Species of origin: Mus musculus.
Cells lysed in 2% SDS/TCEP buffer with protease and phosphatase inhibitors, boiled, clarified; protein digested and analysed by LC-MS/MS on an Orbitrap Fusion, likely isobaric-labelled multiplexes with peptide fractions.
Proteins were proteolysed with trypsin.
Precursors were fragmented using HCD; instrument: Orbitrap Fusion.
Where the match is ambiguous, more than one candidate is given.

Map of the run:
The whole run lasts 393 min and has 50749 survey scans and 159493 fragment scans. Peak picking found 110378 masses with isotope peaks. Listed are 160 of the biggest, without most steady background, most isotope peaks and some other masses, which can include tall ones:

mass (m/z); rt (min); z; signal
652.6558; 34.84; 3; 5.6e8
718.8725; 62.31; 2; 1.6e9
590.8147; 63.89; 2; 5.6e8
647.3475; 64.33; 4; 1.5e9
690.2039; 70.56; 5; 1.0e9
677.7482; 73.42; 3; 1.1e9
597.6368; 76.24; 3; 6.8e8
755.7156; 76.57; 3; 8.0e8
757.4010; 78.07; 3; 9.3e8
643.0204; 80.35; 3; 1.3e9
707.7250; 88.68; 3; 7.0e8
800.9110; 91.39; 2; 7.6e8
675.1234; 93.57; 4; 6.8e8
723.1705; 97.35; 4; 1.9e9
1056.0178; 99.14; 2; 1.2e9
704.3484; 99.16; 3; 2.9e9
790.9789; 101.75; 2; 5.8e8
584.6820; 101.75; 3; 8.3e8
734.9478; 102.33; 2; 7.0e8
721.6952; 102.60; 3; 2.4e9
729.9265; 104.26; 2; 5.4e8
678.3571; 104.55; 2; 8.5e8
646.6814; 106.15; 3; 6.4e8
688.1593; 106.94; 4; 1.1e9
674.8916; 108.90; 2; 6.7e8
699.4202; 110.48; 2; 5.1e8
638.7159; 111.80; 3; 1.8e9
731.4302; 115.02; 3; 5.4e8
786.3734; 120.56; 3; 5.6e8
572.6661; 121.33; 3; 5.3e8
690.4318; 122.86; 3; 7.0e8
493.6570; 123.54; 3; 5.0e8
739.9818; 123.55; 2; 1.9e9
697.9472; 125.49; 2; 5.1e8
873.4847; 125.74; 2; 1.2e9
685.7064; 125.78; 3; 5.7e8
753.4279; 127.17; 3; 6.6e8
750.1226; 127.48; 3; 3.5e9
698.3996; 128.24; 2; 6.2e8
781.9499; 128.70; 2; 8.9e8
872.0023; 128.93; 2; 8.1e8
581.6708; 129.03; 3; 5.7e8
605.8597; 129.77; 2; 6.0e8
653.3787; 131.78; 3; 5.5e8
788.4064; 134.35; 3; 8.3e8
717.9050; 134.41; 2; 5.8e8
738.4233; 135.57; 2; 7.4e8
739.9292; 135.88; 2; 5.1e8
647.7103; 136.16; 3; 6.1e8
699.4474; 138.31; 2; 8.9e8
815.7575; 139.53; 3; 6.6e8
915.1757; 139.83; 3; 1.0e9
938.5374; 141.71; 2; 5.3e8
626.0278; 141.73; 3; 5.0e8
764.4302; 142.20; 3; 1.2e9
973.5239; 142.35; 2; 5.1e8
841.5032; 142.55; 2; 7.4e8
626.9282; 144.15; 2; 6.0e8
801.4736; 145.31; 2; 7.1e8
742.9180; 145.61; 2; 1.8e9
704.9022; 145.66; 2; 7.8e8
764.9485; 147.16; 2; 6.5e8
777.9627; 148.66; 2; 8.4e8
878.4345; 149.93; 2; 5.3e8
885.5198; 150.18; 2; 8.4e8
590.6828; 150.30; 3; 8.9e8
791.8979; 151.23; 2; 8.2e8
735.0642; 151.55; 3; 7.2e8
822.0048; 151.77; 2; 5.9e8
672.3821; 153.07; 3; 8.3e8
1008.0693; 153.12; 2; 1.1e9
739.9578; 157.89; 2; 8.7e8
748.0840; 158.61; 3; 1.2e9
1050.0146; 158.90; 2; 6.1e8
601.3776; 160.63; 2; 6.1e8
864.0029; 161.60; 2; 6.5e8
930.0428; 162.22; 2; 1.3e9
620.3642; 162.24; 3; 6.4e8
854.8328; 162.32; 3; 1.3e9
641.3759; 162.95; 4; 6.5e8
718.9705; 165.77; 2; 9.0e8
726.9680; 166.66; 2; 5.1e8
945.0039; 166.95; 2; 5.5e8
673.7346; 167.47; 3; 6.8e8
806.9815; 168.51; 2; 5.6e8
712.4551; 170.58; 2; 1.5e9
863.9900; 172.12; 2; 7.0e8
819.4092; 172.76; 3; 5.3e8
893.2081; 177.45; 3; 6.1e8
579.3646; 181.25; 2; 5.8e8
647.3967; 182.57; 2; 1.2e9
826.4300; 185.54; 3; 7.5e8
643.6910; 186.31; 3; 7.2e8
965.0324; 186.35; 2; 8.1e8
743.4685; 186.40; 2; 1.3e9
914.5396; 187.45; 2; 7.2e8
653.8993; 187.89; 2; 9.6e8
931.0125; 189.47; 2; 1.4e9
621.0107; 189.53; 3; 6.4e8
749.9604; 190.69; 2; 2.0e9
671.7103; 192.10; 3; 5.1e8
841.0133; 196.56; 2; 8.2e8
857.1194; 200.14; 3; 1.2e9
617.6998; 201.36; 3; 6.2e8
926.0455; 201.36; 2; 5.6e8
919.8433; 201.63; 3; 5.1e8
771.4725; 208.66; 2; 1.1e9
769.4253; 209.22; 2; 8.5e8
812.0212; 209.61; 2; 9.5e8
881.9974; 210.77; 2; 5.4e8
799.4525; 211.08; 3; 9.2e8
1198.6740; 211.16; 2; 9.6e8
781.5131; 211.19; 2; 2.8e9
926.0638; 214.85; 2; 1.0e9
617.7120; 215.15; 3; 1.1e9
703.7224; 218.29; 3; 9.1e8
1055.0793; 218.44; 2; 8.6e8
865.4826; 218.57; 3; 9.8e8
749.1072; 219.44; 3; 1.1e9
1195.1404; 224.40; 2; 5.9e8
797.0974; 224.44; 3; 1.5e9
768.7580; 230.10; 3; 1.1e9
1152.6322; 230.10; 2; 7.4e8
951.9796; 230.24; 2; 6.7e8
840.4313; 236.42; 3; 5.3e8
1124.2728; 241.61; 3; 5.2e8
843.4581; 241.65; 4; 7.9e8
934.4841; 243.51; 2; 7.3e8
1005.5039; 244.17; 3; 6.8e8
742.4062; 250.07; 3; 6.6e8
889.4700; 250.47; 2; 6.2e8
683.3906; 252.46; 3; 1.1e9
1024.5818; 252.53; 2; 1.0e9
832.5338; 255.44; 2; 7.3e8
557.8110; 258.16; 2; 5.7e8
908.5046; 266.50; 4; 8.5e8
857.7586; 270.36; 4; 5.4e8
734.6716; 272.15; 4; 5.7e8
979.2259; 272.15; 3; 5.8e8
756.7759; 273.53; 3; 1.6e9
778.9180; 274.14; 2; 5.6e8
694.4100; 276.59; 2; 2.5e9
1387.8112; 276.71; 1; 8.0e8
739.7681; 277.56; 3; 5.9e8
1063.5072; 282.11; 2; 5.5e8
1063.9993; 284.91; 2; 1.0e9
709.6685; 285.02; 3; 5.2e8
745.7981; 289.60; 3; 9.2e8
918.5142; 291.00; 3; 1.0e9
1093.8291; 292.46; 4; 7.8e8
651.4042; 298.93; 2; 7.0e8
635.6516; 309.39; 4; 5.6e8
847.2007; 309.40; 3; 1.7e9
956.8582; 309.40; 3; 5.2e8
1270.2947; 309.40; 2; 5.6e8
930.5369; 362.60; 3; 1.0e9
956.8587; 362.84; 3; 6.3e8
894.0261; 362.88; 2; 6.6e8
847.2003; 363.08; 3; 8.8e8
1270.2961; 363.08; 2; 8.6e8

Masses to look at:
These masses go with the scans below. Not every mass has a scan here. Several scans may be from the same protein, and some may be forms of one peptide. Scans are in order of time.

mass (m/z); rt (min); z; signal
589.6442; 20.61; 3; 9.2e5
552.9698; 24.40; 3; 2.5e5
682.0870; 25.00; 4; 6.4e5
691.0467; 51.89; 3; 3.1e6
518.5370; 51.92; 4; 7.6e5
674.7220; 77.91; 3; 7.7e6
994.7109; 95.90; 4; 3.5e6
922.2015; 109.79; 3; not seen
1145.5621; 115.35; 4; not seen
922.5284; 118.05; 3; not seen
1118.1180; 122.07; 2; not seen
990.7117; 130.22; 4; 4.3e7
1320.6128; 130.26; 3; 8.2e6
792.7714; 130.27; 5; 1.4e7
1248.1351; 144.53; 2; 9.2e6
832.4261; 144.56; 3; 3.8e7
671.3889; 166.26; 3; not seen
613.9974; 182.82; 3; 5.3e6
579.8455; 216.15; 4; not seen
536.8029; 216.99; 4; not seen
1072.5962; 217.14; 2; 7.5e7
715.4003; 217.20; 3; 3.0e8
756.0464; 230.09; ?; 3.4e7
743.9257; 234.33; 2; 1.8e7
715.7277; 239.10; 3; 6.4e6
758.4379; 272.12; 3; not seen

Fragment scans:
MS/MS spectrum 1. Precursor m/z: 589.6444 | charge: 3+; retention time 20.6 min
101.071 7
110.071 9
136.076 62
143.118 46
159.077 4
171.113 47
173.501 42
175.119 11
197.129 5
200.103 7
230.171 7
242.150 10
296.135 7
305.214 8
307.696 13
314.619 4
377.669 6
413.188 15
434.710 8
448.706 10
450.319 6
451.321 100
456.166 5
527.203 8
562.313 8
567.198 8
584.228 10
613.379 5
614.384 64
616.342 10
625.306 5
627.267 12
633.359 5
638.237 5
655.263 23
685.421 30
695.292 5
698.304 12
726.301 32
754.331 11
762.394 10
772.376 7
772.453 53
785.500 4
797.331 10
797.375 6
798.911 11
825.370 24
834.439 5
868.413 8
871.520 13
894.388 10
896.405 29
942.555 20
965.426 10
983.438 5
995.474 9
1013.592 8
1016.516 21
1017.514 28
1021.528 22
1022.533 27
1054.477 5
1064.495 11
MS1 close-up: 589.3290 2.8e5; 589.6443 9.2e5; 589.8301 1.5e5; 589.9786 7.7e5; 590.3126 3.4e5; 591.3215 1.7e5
Assignment: VAAQC(cam)SHAAVSAYK(tmtpro)
Reliability: almost certain
Interpreted peaks:
- y1, 451.321
- y2, 614.384
- y2(2+), 307.696
- y3, 685.421
- y4, 772.453
- y5, 871.520
- y6, 942.555
- y7, 1013.592
- y12(2+), 798.911
- b2, 171.113
- b3, 242.150
- b7, 754.331
- b7(2+), 377.669
- b8, 825.370
- b8(2+), 413.188
- b9, 896.405
- b9(2+), 448.706
- b10, 995.474
- b11-18, 1064.495
- a2, 143.118
- a8, 797.375
- a9, 868.413
- internal-SA, 159.077
- internal-AQ, 200.103
- internal-SHA, 296.135
- internal-C(cam)SHA, 456.166
- immonium Q, 101.071
- immonium H, 110.071
- immonium Y, 136.076
- cleaved tag, 305.214

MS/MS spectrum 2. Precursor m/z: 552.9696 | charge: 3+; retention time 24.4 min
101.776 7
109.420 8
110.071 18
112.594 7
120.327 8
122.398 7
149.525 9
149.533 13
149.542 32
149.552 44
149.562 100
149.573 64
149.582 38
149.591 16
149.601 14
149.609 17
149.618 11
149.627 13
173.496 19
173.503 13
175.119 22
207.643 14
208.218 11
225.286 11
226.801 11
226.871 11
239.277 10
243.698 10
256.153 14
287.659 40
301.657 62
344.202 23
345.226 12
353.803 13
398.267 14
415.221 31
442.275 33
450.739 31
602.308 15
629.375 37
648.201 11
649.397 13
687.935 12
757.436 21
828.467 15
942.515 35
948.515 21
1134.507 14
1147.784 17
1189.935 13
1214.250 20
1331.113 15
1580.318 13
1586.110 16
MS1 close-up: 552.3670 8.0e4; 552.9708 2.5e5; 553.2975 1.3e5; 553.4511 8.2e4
Assignment: (tmtpro)-HC(cam)INAQGQVAVR
Reliability: almost certain
Interpreted peaks:
- y1, 175.119
- y3, 345.226
- y6, 629.375
- y7, 757.436
- y8, 828.467
- y9, 942.515
- b1, 442.275
- b2, 602.308
- b2(2+), 301.657
- b4(2+), 415.221
- b5(2+), 450.739
- immonium H, 110.071

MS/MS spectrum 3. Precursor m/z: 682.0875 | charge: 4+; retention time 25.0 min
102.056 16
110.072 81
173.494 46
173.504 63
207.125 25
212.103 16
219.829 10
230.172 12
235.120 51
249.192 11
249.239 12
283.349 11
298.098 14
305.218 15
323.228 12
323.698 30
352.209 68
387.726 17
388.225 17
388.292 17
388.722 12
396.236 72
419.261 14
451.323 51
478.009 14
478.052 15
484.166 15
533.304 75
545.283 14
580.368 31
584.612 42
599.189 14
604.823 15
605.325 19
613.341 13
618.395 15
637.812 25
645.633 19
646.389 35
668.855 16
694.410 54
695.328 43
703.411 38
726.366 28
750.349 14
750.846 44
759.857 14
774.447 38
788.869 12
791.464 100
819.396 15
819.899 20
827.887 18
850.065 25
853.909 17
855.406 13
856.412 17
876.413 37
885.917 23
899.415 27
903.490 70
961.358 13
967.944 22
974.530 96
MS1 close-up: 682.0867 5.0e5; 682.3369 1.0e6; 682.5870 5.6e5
Assignment: (tmtpro)-NNLGAEAPHQN(deam)GEC(cam)HPNEK(tmtpro)
Reliability: almost certain
Interpreted peaks:
- y1, 451.323
- y2, 580.368
- y3, 694.410
- y4, 791.464
- y4(2+), 396.236
- y8(2+), 637.812
- y9(2+), 695.328
- y11(2+), 827.887
- y12(2+), 876.413
- y12(3+), 584.612
- b1, 419.261
- b2, 533.304
- b3, 646.389
- b4, 703.411
- b5, 774.447
- b6, 903.490
- b7, 974.530
- b9(2+), 604.823
- b10(2+), 668.855
- b11(2+), 726.366
- b13(2+), 819.396
- b14(2+), 899.415
- b15(2+), 967.944
- b15(3+), 645.633
- y4-17(2+), 387.726
- y10-18(2+), 750.349
- y10-17(2+), 750.846
- a3, 618.395
- internal-PH-28, 207.125
- internal-PN, 212.103
- internal-PH, 235.120
- internal-C(cam)H, 298.098
- internal-GEC(cam)H, 484.166
- immonium E, 102.056
- immonium H, 110.072
- cleaved tag, 305.218
- y4-17(2+) isotope, 388.225
- b9(2+) isotope, 605.325
- b13(2+) isotope, 819.899

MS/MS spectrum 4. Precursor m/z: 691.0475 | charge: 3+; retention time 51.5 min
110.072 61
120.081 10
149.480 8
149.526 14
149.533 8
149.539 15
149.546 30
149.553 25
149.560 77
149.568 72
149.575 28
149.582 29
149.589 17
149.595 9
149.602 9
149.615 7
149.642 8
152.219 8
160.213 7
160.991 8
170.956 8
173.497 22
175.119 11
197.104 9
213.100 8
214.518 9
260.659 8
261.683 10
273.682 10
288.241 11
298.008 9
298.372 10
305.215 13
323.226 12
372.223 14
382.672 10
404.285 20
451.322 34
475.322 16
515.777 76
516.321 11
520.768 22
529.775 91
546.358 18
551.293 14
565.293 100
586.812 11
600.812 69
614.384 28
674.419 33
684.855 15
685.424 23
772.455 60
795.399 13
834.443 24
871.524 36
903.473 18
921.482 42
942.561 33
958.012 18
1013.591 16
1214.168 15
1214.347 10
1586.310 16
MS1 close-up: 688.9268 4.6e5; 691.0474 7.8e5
Compared with scan 1, this peptide measures about 304.21 Da heavier. Shared peaks include that scan's y1, y2, y3, y4, y5, y6 and y7. Shifted by that mass, divided by the ion's charge: scan 1's b2 to 475.322, b3 to 546.358, b7(2+) to 529.775, b8(2+) to 565.293, b9(2+) to 600.812.
Assignment: (tmtpro)-VAAQC(cam)SHAAVSAYK(tmtpro)
Reliability: almost certain
Interpreted peaks:
- y1, 451.322
- y2, 614.384
- y3, 685.424
- y4, 772.455
- y5, 871.524
- y6, 942.561
- y7, 1013.591
- b1, 404.285
- b2, 475.322
- b3, 546.358
- b4, 674.419
- b5, 834.443
- b6, 921.482
- b7(2+), 529.775
- b8(2+), 565.293
- b9(2+), 600.812
- b6-18, 903.473
- b7-18(2+), 520.768
- b11-18(2+), 684.855
- immonium H, 110.072
- cleaved tag, 305.215

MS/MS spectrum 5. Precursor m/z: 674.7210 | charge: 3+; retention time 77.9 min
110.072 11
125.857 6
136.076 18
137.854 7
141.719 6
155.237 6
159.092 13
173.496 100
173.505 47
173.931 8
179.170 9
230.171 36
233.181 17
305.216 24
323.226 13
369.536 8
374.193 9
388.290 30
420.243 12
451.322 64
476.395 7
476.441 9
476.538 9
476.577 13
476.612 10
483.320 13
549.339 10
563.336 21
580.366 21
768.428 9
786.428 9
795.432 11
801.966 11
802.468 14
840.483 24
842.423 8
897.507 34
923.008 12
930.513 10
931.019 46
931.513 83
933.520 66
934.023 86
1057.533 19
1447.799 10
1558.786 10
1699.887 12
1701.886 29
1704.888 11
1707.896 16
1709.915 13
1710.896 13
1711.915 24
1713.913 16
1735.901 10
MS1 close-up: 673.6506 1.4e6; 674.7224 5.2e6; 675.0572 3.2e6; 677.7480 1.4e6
Assignment: (tmtpro)-DK(tmtpro)LC(cam)GPYEK(tmtpro)
Reliability: almost certain
Interpreted peaks:
- y1, 451.322
- y2, 580.366
- y4, 840.483
- y5, 897.507
- y6, 1057.533
- y8(2+), 801.966
- b1, 420.243
- b3(2+), 483.320
- b4(2+), 563.336
- b8(2+), 786.428
- immonium Y, 136.076
- cleaved tag, 305.216
- y8(2+) isotope, 802.468

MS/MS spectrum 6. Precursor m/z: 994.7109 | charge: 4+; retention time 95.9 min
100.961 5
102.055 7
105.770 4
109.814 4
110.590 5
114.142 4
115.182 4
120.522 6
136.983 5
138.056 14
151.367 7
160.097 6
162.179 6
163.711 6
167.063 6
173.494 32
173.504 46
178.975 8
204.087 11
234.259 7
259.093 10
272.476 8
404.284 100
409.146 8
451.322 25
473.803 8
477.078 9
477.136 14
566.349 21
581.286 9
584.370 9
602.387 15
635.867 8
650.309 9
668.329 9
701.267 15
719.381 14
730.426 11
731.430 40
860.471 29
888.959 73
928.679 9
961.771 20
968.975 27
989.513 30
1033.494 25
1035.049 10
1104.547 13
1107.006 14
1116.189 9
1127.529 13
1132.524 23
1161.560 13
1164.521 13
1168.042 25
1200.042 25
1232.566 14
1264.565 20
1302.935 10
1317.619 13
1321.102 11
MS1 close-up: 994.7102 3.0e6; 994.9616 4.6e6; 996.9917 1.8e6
Assignment: (tmtpro)-VPTEEEDGSSLEADM(ox)EC(cam)PNQRPTESSDVDK(tmtpro)
Reliability: almost certain
Interpreted peaks:
- y1, 451.322
- y2, 566.349
- y10(2+), 719.381
- y13(2+), 888.959
- y14(2+), 968.975
- y15(2+), 1033.494
- y16(2+), 1107.006
- y17(2+), 1164.521
- y18(2+), 1200.042
- y19(2+), 1264.565
- y20(2+), 1321.102
- b1, 404.284
- b3, 602.387
- b4, 731.430
- b5, 860.471
- b6, 989.513
- b7, 1104.547
- b8, 1161.560
- y17-64(2+), 1132.524
- y18-64(2+), 1168.042
- y19-64(2+), 1232.566
- b3-18, 584.370
- b10-18, 1317.619
- internal-EE, 259.093
- internal-PTEEED, 701.267
- immonium E, 102.055

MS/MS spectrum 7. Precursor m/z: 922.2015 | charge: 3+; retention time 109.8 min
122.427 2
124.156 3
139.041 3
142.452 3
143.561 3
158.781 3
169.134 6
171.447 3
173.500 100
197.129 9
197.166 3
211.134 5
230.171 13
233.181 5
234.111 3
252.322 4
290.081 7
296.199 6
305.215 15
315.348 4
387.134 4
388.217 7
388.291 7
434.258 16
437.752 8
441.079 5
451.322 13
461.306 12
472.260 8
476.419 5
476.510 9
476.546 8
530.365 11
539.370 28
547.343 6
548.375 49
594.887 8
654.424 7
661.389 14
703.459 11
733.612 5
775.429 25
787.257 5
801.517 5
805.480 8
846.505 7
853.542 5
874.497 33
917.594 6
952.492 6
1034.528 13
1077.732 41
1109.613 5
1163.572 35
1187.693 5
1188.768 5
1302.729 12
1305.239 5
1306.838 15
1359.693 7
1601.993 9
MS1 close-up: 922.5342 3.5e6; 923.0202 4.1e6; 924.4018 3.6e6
Assignment: (tmtpro)-ELNNVC(cam)EPVVTQPK(tmtpro)PK(tmtpro)
Reliability: almost certain
Interpreted peaks:
- y1, 451.322
- y2, 548.375
- y4, 1077.732
- y4(2+), 539.370
- y6, 1306.838
- y7(2+), 703.459
- y9(2+), 801.517
- b1, 434.258
- b2, 547.343
- b3, 661.389
- b4, 775.429
- b5, 874.497
- b6, 1034.528
- b7, 1163.572
- b9, 1359.693
- y2-18, 530.365
- y5-17, 1188.768
- y5-17(2+), 594.887
- a5, 846.505
- internal-PV-28, 169.134
- internal-PV, 197.129
- internal-C(cam)E, 290.081
- internal-PVV, 296.199
- internal-C(cam)EP, 387.134
- cleaved tag, 305.215

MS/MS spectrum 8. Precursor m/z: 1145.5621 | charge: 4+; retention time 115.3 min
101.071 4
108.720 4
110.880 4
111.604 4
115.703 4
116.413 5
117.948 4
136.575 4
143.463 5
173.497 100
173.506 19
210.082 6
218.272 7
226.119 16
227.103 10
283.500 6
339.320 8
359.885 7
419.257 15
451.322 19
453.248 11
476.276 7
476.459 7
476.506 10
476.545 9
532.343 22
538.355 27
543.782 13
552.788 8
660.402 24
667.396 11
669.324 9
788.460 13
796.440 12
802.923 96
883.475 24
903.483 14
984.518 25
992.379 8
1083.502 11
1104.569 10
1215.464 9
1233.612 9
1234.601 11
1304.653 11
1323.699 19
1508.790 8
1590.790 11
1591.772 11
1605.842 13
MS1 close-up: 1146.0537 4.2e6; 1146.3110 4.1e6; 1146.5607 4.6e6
Assignment: (tmtpro)-NIQQDNSEAGTQPQVQTDGQQTSQSPPSPELTSEESK(tmtpro)
Reliability: highly likely
Interpreted peaks:
- y1, 451.322
- y2, 538.355
- y3, 667.396
- y4, 796.440
- y5, 883.475
- y6, 984.518
- y9, 1323.699
- y12(2+), 802.923
- b1, 419.257
- b2, 532.343
- b3, 660.402
- b4, 788.460
- b5, 903.483
- b7, 1104.569
- b8, 1233.612
- b9, 1304.653
- b12, 1590.790
- internal-QP, 226.119
- internal-PE, 227.103
- internal-QPQV, 453.248
- internal-PQVQTD, 669.324
- immonium Q, 101.071

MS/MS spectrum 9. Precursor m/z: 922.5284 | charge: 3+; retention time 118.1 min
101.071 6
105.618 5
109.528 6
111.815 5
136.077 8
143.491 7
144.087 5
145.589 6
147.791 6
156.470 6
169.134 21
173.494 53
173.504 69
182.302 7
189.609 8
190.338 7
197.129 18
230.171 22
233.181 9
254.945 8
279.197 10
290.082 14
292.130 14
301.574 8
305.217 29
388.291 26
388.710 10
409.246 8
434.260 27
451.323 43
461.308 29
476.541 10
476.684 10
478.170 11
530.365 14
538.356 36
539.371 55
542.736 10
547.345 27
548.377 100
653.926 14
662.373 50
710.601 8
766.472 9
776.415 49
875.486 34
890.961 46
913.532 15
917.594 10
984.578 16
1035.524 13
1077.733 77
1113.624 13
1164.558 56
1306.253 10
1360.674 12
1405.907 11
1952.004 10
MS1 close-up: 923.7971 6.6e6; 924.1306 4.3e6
Against scan 7, this peptide measures about 0.98 Da heavier. Shared peaks include that scan's b1, b2, y1, y2, y4 and y4(2+). Shifted by that mass: that scan's b3 to 662.373, b4 to 776.415, b5 to 875.486, b6 to 1035.524, b7 to 1164.558.
Assignment: (tmtpro)-ELN(deam)NVC(cam)EPVVTQPK(tmtpro)PK(tmtpro)
Reliability: almost certain
Interpreted peaks:
- y1, 451.323
- y2, 548.377
- y4, 1077.733
- y4(2+), 539.371
- y6(2+), 653.926
- y7, 1405.907
- b1, 434.260
- b2, 547.345
- b3, 662.373
- b4, 776.415
- b5, 875.486
- b6, 1035.524
- b7, 1164.558
- b9, 1360.674
- y2-18, 530.365
- internal-PV-28, 169.134
- internal-PV, 197.129
- internal-C(cam)E, 290.082
- immonium Q, 101.071
- cleaved tag, 305.217

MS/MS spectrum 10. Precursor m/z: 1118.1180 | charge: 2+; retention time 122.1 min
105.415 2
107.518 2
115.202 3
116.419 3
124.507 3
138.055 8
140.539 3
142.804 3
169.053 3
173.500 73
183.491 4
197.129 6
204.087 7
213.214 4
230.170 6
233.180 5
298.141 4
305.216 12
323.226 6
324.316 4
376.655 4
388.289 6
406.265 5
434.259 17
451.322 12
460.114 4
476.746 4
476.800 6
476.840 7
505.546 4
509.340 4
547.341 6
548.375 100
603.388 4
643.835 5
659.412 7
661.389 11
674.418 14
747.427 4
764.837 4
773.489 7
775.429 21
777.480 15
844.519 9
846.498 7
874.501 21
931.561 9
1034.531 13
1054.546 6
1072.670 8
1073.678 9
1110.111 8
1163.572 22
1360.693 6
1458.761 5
Compared with scan 7, this peptide measures about 529.36 Da lighter. Shared peaks include that scan's b2, b3, b4, b5, b6, b7, y1 and y2. Shifted by that mass: scan 7's y6 to 777.480 (y4 here).
Assignment: (tmtpro)-ELNNVC(cam)EPVVTQPK(tmtpro)
Reliability: almost certain
Interpreted peaks:
- y1, 451.322
- y2, 548.375
- y4, 777.480
- y7, 1072.670
- b1, 434.259
- b2, 547.341
- b3, 661.389
- b4, 775.429
- b5, 874.501
- b6, 1034.531
- b7, 1163.572
- b10, 1458.761
- y3-17, 659.412
- a1, 406.265
- a5, 846.498
- internal-PV, 197.129
- cleaved tag, 305.216
- y7 isotope, 1073.678

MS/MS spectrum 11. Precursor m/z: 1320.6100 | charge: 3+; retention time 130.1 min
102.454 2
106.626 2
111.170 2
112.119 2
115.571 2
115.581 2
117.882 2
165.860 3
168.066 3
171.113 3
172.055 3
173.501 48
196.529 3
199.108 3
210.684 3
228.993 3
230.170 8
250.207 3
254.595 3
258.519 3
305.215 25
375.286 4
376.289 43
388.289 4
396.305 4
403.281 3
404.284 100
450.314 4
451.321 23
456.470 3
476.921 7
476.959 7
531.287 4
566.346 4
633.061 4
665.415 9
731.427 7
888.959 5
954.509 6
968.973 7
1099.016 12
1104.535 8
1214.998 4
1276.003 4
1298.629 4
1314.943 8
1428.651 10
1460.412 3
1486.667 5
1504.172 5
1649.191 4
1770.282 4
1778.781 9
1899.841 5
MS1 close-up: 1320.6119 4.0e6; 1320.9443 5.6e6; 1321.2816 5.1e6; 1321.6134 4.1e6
Relative to scan 6, the neutral mass is about 16.01 Da lighter. The peaks in common include that scan's b1, b4, b7, y1, y2, y13(2+) and y14(2+). Moved by the same mass, divided by the ion's charge: scan 6's y16(2+) to 1099.016.
Assignment: (tmtpro)-VPTEEEDGSSLEADMEC(cam)PNQRPTESSDVDK(tmtpro)
Reliability: highly likely
Interpreted peaks:
- y1, 451.321
- y2, 566.346
- y3, 665.415
- y6, 954.509
- y13(2+), 888.959
- y14(2+), 968.973
- y16(2+), 1099.016
- y23(2+), 1428.651
- y29(2+), 1778.781
- b1, 404.284
- b4, 731.427
- b7, 1104.535
- y29-17(2+), 1770.282
- a1, 376.289
- parent-17(3+), 1314.943
- internal-PT-28, 171.113
- internal-PT, 199.108
- cleaved tag, 305.215

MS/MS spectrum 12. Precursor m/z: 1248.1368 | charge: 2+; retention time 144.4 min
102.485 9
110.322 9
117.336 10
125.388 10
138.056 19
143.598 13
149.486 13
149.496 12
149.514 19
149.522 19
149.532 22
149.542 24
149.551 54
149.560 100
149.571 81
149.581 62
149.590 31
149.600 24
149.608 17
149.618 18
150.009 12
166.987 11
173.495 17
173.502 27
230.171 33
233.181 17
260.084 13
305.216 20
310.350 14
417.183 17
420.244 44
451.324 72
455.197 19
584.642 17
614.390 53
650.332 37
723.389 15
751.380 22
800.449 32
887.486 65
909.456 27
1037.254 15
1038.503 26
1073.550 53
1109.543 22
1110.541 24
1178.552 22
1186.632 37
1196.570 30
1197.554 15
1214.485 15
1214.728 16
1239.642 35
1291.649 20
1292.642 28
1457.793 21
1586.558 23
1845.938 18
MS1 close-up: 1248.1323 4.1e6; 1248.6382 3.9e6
Assignment: (tmtpro)-DTETGTEASILGESGEYK(tmtpro)
Reliability: almost certain
Interpreted peaks:
- y1, 451.324
- y2, 614.390
- y4, 800.449
- y5, 887.486
- y7, 1073.550
- y8, 1186.632
- y11, 1457.793
- y15, 1845.938
- b1, 420.244
- b3, 650.332
- b4, 751.380
- b6, 909.456
- b7, 1038.503
- b8, 1109.543
- b9, 1196.570
- b9-18, 1178.552
- b10-18, 1291.649
- a4, 723.389
- parent-17(2+), 1239.642
- cleaved tag, 305.216
- b8 isotope, 1110.541
- b10-18 isotope, 1292.642

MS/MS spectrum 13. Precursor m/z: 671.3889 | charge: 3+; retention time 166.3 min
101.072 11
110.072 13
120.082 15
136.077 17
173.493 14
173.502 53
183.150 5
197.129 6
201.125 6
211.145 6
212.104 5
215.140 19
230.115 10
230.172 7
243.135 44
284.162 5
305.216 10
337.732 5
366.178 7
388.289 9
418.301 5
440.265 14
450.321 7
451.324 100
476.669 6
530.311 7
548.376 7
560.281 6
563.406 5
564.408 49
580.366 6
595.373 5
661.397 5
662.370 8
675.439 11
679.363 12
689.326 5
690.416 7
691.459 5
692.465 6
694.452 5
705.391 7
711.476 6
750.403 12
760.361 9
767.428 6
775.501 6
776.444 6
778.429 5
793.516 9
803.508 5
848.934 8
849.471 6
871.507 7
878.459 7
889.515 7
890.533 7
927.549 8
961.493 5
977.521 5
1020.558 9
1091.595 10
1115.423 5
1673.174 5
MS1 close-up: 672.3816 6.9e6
Assignment: IEVPLHSLMAQTQLK(tmtpro)
Reliability: almost certain
Interpreted peaks:
- y1, 451.324
- y2, 564.408
- y3, 692.465
- y4, 793.516
- b2, 243.135
- b7, 776.444
- b8, 889.515
- b9, 1020.558
- b10, 1091.595
- y3-17, 675.439
- y4-18, 775.501
- b8-18, 871.507
- a2, 215.140
- internal-PL-28, 183.150
- internal-VP, 197.129
- internal-SL, 201.125
- internal-PL, 211.145
- internal-QT-18, 212.104
- internal-QT, 230.115
- internal-PLHSLM, 679.363
- immonium Q, 101.072
- immonium H, 110.072
- cleaved tag, 305.216

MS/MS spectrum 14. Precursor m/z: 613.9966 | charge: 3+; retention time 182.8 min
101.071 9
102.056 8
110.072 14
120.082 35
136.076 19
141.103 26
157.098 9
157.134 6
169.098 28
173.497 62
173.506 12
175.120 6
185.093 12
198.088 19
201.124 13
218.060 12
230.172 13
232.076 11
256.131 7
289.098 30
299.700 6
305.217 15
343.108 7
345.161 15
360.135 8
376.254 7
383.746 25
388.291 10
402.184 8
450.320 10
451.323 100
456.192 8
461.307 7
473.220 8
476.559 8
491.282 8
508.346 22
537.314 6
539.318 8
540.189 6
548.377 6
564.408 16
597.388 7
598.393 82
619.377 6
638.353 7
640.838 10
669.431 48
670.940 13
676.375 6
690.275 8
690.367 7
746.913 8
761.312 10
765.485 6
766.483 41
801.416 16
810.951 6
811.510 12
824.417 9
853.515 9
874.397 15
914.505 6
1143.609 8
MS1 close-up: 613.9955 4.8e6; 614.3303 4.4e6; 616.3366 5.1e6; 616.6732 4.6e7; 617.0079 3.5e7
Assignment: GC(cam)ALQC(cam)AILSPAFK(tmtpro)
Reliability: almost certain
Interpreted peaks:
- y1, 451.323
- y2, 598.393
- y2(2+), 299.700
- y3, 669.431
- y4, 766.483
- y4(2+), 383.746
- y5, 853.515
- b2, 218.060
- b3, 289.098
- b4, 402.184
- b6, 690.275
- b7, 761.312
- b8, 874.397
- internal-PA-28, 141.103
- internal-SP-28, 157.098
- internal-PA, 169.098
- internal-SP, 185.093
- internal-LS, 201.124
- internal-C(cam)A, 232.076
- internal-SPA, 256.131
- internal-C(cam)AL, 345.161
- internal-QC(cam)A, 360.135
- internal-C(cam)ALQ, 473.220
- immonium Q, 101.071
- immonium F, 120.082
- cleaved tag, 305.217

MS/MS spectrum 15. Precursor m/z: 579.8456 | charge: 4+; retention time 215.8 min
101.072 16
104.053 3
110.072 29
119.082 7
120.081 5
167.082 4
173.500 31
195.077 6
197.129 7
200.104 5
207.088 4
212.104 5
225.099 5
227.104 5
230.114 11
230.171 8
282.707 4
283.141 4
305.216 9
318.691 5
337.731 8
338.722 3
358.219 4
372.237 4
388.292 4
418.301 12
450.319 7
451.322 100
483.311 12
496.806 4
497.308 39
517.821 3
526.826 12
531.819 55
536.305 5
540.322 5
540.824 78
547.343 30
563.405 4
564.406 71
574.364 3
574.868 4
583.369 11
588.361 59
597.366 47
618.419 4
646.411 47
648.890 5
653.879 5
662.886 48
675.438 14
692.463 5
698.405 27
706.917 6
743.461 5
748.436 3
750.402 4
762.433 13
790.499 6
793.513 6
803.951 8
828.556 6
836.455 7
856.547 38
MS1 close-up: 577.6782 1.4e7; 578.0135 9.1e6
Compared with scan 13, the neutral mass is about 304.21 Da heavier. Shared peaks include that scan's y1, y2, y3 and y4. Shifted by that mass: scan 13's b2 to 547.343.
Assignment: (tmtpro)-IEVPLHSLMAQTQLK(tmtpro)
Reliability: almost certain
Interpreted peaks:
- y1, 451.322
- y2, 564.406
- y2(2+), 282.707
- y3, 692.463
- y4, 793.513
- y6(2+), 496.806
- b1, 418.301
- b2, 547.343
- b3, 646.411
- b4, 743.461
- b5, 856.547
- b6(2+), 497.308
- b7(2+), 540.824
- b8(2+), 597.366
- b9(2+), 662.886
- b10(2+), 698.405
- b11(2+), 762.433
- y3-17, 675.438
- b7-18(2+), 531.819
- b8-18(2+), 588.361
- b9-18(2+), 653.879
- b12-18(2+), 803.951
- a3, 618.419
- a5, 828.556
- internal-VP, 197.129
- internal-AQ, 200.104
- internal-HS-18, 207.088
- internal-QT-18, 212.104
- internal-HS, 225.099
- internal-QT, 230.114
- immonium Q, 101.072
- immonium M, 104.053
- immonium H, 110.072
- cleaved tag, 305.216

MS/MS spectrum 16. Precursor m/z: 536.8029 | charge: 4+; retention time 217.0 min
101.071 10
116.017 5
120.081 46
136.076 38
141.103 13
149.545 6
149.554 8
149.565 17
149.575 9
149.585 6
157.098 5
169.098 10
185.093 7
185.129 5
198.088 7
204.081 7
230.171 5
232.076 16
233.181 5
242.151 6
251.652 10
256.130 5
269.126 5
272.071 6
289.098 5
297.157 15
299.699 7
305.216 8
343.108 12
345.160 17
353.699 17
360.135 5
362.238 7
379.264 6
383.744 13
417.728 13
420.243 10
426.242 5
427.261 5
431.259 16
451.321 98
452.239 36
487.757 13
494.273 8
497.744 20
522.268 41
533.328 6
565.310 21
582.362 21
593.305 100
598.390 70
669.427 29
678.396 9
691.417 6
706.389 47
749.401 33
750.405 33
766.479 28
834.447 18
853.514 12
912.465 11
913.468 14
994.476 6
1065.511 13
Relative to scan 14, the neutral mass is about 304.21 Da heavier. Recurring here: scan 14's y1, y2, y2(2+), y3, y4, y4(2+) and y5. Moved by the same mass: that scan's b2 to 522.268, b3 to 593.305, b4 to 706.389, b6 to 994.476, b7 to 1065.511.
Assignment: (tmtpro)-GC(cam)ALQC(cam)AILSPAFK(tmtpro)
Reliability: almost certain
Interpreted peaks:
- y1, 451.321
- y2, 598.390
- y2(2+), 299.699
- y3, 669.427
- y4, 766.479
- y4(2+), 383.744
- y5, 853.514
- y5(2+), 427.261
- b1, 362.238
- b2, 522.268
- b3, 593.305
- b4, 706.389
- b5, 834.447
- b6, 994.476
- b7, 1065.511
- a2, 494.273
- a3, 565.310
- a4, 678.396
- internal-PA-28, 141.103
- internal-SP-28, 157.098
- internal-PA, 169.098
- internal-SP, 185.093
- internal-AL, 185.129
- internal-C(cam)A-28, 204.081
- internal-C(cam)A, 232.076
- internal-LQ, 242.151
- internal-SPA, 256.130
- internal-QC(cam), 289.098
- internal-C(cam)AL, 345.160
- internal-QC(cam)A, 360.135
- immonium Q, 101.071
- immonium F, 120.081
- cleaved tag, 305.216

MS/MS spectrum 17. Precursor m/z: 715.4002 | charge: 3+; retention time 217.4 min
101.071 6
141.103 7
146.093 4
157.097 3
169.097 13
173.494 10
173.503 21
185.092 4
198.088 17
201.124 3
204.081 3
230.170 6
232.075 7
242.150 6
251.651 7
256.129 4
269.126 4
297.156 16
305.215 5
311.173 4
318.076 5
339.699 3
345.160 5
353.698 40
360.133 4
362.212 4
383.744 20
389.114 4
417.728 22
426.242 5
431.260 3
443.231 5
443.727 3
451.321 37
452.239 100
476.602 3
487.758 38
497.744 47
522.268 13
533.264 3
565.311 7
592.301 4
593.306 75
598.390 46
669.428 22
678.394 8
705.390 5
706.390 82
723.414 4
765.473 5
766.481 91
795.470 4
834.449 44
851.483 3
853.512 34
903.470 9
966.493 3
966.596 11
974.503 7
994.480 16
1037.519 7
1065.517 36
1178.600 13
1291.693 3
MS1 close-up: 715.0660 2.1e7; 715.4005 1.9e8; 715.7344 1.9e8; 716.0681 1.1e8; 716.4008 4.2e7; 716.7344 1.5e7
The same neutral mass as scan 16, at another charge and at about the same time. Shared peaks include that scan's b6, b7, y1, y2, y3, y4, y4(2+) and y5.
Assignment: (tmtpro)-GC(cam)ALQC(cam)AILSPAFK(tmtpro)
Reliability: almost certain
Interpreted peaks:
- y1, 451.321
- y2, 598.390
- y3, 669.428
- y4, 766.481
- y4(2+), 383.744
- y5, 853.512
- y6, 966.596
- b2, 522.268
- b3, 593.306
- b4, 706.390
- b5, 834.449
- b6, 994.480
- b7, 1065.517
- b8, 1178.600
- b9, 1291.693
- a3, 565.311
- a4, 678.394
- a7, 1037.519
- internal-PA-28, 141.103
- internal-SP-28, 157.097
- internal-PA, 169.097
- internal-SP, 185.092
- internal-LS, 201.124
- internal-C(cam)A-28, 204.081
- internal-C(cam)A, 232.075
- internal-LQ, 242.150
- internal-SPA, 256.129
- internal-C(cam)AL, 345.160
- internal-QC(cam)A, 360.133
- immonium Q, 101.071
- cleaved tag, 305.215

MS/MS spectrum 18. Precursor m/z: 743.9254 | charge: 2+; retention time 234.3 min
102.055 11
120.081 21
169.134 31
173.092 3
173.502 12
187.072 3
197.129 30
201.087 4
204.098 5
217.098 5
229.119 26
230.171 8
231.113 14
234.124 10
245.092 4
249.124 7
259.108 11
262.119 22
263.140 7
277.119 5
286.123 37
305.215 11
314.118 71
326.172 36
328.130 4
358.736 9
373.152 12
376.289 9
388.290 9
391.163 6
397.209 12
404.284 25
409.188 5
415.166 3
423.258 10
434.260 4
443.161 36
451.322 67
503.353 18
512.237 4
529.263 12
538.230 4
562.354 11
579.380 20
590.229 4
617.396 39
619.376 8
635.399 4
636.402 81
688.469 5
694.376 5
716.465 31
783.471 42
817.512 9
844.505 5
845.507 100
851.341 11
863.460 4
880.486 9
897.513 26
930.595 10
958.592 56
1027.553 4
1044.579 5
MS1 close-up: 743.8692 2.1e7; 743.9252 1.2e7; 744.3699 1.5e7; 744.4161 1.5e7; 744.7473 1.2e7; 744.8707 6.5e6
Assignment: (tmtpro)-VVNVELPVEAN
Reliability: almost certain
Interpreted peaks:
- y2, 204.098
- y5, 529.263
- b1, 404.284
- b2, 503.353
- b3, 617.396
- b4, 716.465
- b5, 845.507
- b6, 958.592
- y2-17, 187.072
- y5-17, 512.237
- a1, 376.289
- a4, 688.469
- a5, 817.512
- a6, 930.595
- internal-PVE, 326.172
- internal-PVEA, 397.209
- immonium E, 102.055
- cleaved tag, 305.215

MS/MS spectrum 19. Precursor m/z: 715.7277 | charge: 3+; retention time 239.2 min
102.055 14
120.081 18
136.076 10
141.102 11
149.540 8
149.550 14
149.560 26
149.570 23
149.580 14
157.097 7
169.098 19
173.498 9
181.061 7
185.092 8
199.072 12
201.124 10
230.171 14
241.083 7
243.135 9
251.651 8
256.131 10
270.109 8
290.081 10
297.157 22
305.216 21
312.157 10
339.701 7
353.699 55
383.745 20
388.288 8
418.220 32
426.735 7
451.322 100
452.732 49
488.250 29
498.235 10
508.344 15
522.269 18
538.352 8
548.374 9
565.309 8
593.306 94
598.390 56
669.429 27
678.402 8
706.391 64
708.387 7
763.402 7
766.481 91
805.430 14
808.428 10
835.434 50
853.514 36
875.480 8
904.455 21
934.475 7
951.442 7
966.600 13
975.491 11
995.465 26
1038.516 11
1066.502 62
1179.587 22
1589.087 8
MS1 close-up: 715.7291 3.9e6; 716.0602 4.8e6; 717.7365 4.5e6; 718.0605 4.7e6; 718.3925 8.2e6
Relative to scan 16, the neutral mass is about 0.98 Da heavier. Recurring here: scan 16's b3, b4, y1, y2, y3, y4, y4(2+) and y5. Moved by the same mass: that scan's b5 to 835.434, b6 to 995.465, b7 to 1066.502.
Assignment: (tmtpro)-GC(cam)ALQ(deam)C(cam)AILSPAFK(tmtpro)
Reliability: almost certain
Interpreted peaks:
- y1, 451.322
- y2, 598.390
- y3, 669.429
- y4, 766.481
- y4(2+), 383.745
- y5, 853.514
- y6, 966.600
- b2, 522.269
- b3, 593.306
- b4, 706.391
- b5, 835.434
- b6, 995.465
- b7, 1066.502
- b8, 1179.587
- a3, 565.309
- internal-PA-28, 141.102
- internal-SP-28, 157.097
- internal-PA, 169.098
- internal-SP, 185.092
- internal-LS, 201.124
- internal-LQ(deam), 243.135
- internal-SPA, 256.131
- internal-Q(deam)C(cam), 290.081
- immonium F, 120.081
- cleaved tag, 305.216

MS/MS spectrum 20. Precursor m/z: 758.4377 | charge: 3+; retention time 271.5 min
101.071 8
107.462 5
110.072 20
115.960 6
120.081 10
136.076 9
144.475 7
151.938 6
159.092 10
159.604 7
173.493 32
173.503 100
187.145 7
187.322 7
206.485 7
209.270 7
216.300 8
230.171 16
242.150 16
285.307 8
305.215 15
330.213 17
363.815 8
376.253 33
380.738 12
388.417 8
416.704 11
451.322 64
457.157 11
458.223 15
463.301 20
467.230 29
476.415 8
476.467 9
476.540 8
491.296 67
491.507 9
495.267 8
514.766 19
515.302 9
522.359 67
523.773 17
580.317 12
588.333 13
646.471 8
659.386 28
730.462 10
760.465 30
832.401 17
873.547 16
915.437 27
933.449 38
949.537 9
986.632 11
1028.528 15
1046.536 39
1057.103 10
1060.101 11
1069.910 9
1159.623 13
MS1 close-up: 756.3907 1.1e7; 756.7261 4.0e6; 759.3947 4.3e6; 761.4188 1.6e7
Assignment: (tmtpro)-APDEDTLIQLLTHAK(tmtpro)
Reliability: almost certain
Interpreted peaks:
- y1, 451.322
- y2, 522.359
- y3(2+), 330.213
- y4, 760.465
- y4(2+), 380.738
- y5, 873.547
- y6, 986.632
- y14(2+), 949.537
- b1, 376.253
- b3, 588.333
- b5, 832.401
- b6, 933.449
- b7, 1046.536
- b8, 1159.623
- b6-18, 915.437
- b7-18, 1028.528
- internal-IQ, 242.150
- internal-PDED, 457.157
- immonium Q, 101.071
- immonium H, 110.072
- cleaved tag, 305.215

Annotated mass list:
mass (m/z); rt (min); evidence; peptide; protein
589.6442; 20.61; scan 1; VAAQC(cam)SHAAVSAYK(tmtpro); Ptrh2
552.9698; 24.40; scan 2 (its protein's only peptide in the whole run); (tmtpro)-HC(cam)INAQGQVAVR; Utp25 (rests on one peptide)
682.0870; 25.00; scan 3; (tmtpro)-NNLGAEAPHQN(deam)GEC(cam)HPNEK(tmtpro); Hsph1
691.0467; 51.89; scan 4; (tmtpro)-VAAQC(cam)SHAAVSAYK(tmtpro); Ptrh2
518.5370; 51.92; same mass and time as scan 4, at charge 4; (tmtpro)-VAAQC(cam)SHAAVSAYK(tmtpro); Ptrh2
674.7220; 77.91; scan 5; (tmtpro)-DK(tmtpro)LC(cam)GPYEK(tmtpro); Hsph1
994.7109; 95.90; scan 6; (tmtpro)-VPTEEEDGSSLEADM(ox)EC(cam)PNQRPTESSDVDK(tmtpro); Hsph1
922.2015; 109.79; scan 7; (tmtpro)-ELNNVC(cam)EPVVTQPK(tmtpro)PK(tmtpro); Hsph1
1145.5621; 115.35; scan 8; (tmtpro)-NIQQDNSEAGTQPQVQTDGQQTSQSPPSPELTSEESK(tmtpro); Hsph1
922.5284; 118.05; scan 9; (tmtpro)-ELN(deam)NVC(cam)EPVVTQPK(tmtpro)PK(tmtpro); Hsph1
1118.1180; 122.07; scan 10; (tmtpro)-ELNNVC(cam)EPVVTQPK(tmtpro); Hsph1
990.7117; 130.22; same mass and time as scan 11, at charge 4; (tmtpro)-VPTEEEDGSSLEADMEC(cam)PNQRPTESSDVDK(tmtpro); Hsph1
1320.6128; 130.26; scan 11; (tmtpro)-VPTEEEDGSSLEADMEC(cam)PNQRPTESSDVDK(tmtpro); Hsph1
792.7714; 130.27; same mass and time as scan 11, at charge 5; (tmtpro)-VPTEEEDGSSLEADMEC(cam)PNQRPTESSDVDK(tmtpro); Hsph1
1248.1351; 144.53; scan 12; (tmtpro)-DTETGTEASILGESGEYK(tmtpro); Ptrh2
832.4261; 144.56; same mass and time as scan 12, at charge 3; (tmtpro)-DTETGTEASILGESGEYK(tmtpro); Ptrh2
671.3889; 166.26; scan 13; IEVPLHSLMAQTQLK(tmtpro); Hsph1
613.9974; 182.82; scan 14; GC(cam)ALQC(cam)AILSPAFK(tmtpro); Hsph1 (or a close relative)
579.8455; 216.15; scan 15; (tmtpro)-IEVPLHSLMAQTQLK(tmtpro); Hsph1
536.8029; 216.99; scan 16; (tmtpro)-GC(cam)ALQC(cam)AILSPAFK(tmtpro); Hsph1 (or a close relative)
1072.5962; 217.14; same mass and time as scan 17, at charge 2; (tmtpro)-GC(cam)ALQC(cam)AILSPAFK(tmtpro); Hsph1 (or a close relative)
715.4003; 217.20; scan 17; (tmtpro)-GC(cam)ALQC(cam)AILSPAFK(tmtpro); Hsph1 (or a close relative)
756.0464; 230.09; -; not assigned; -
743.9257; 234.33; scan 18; (tmtpro)-VVNVELPVEAN; Hsph1
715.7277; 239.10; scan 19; (tmtpro)-GC(cam)ALQ(deam)C(cam)AILSPAFK(tmtpro); Hsph1 (or a close relative)
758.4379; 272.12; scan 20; (tmtpro)-APDEDTLIQLLTHAK(tmtpro); Ptrh2

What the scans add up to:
- Scans 1, 4, 12 and 20: 3 peptides of Peptidyl-tRNA hydrolase 2, mitochondrial (Ptrh2, Q8R2Y8). These scans cover residues 51-68, 84-97 and 122-136 of its 181 residues.
- Scans 3, 5, 6, 7, 8, 9, 10, 11, 13, 14, 15, 16, 17, 18 and 19: 9 peptides of Heat shock protein 105 kDa (Hsph1, Q61699). These scans cover residues 317-331, 375-388, 501-567, 592-602, 648-656, 792-807 and 832-850 of its 858 residues. 1 of the peptides could also come from a close relative.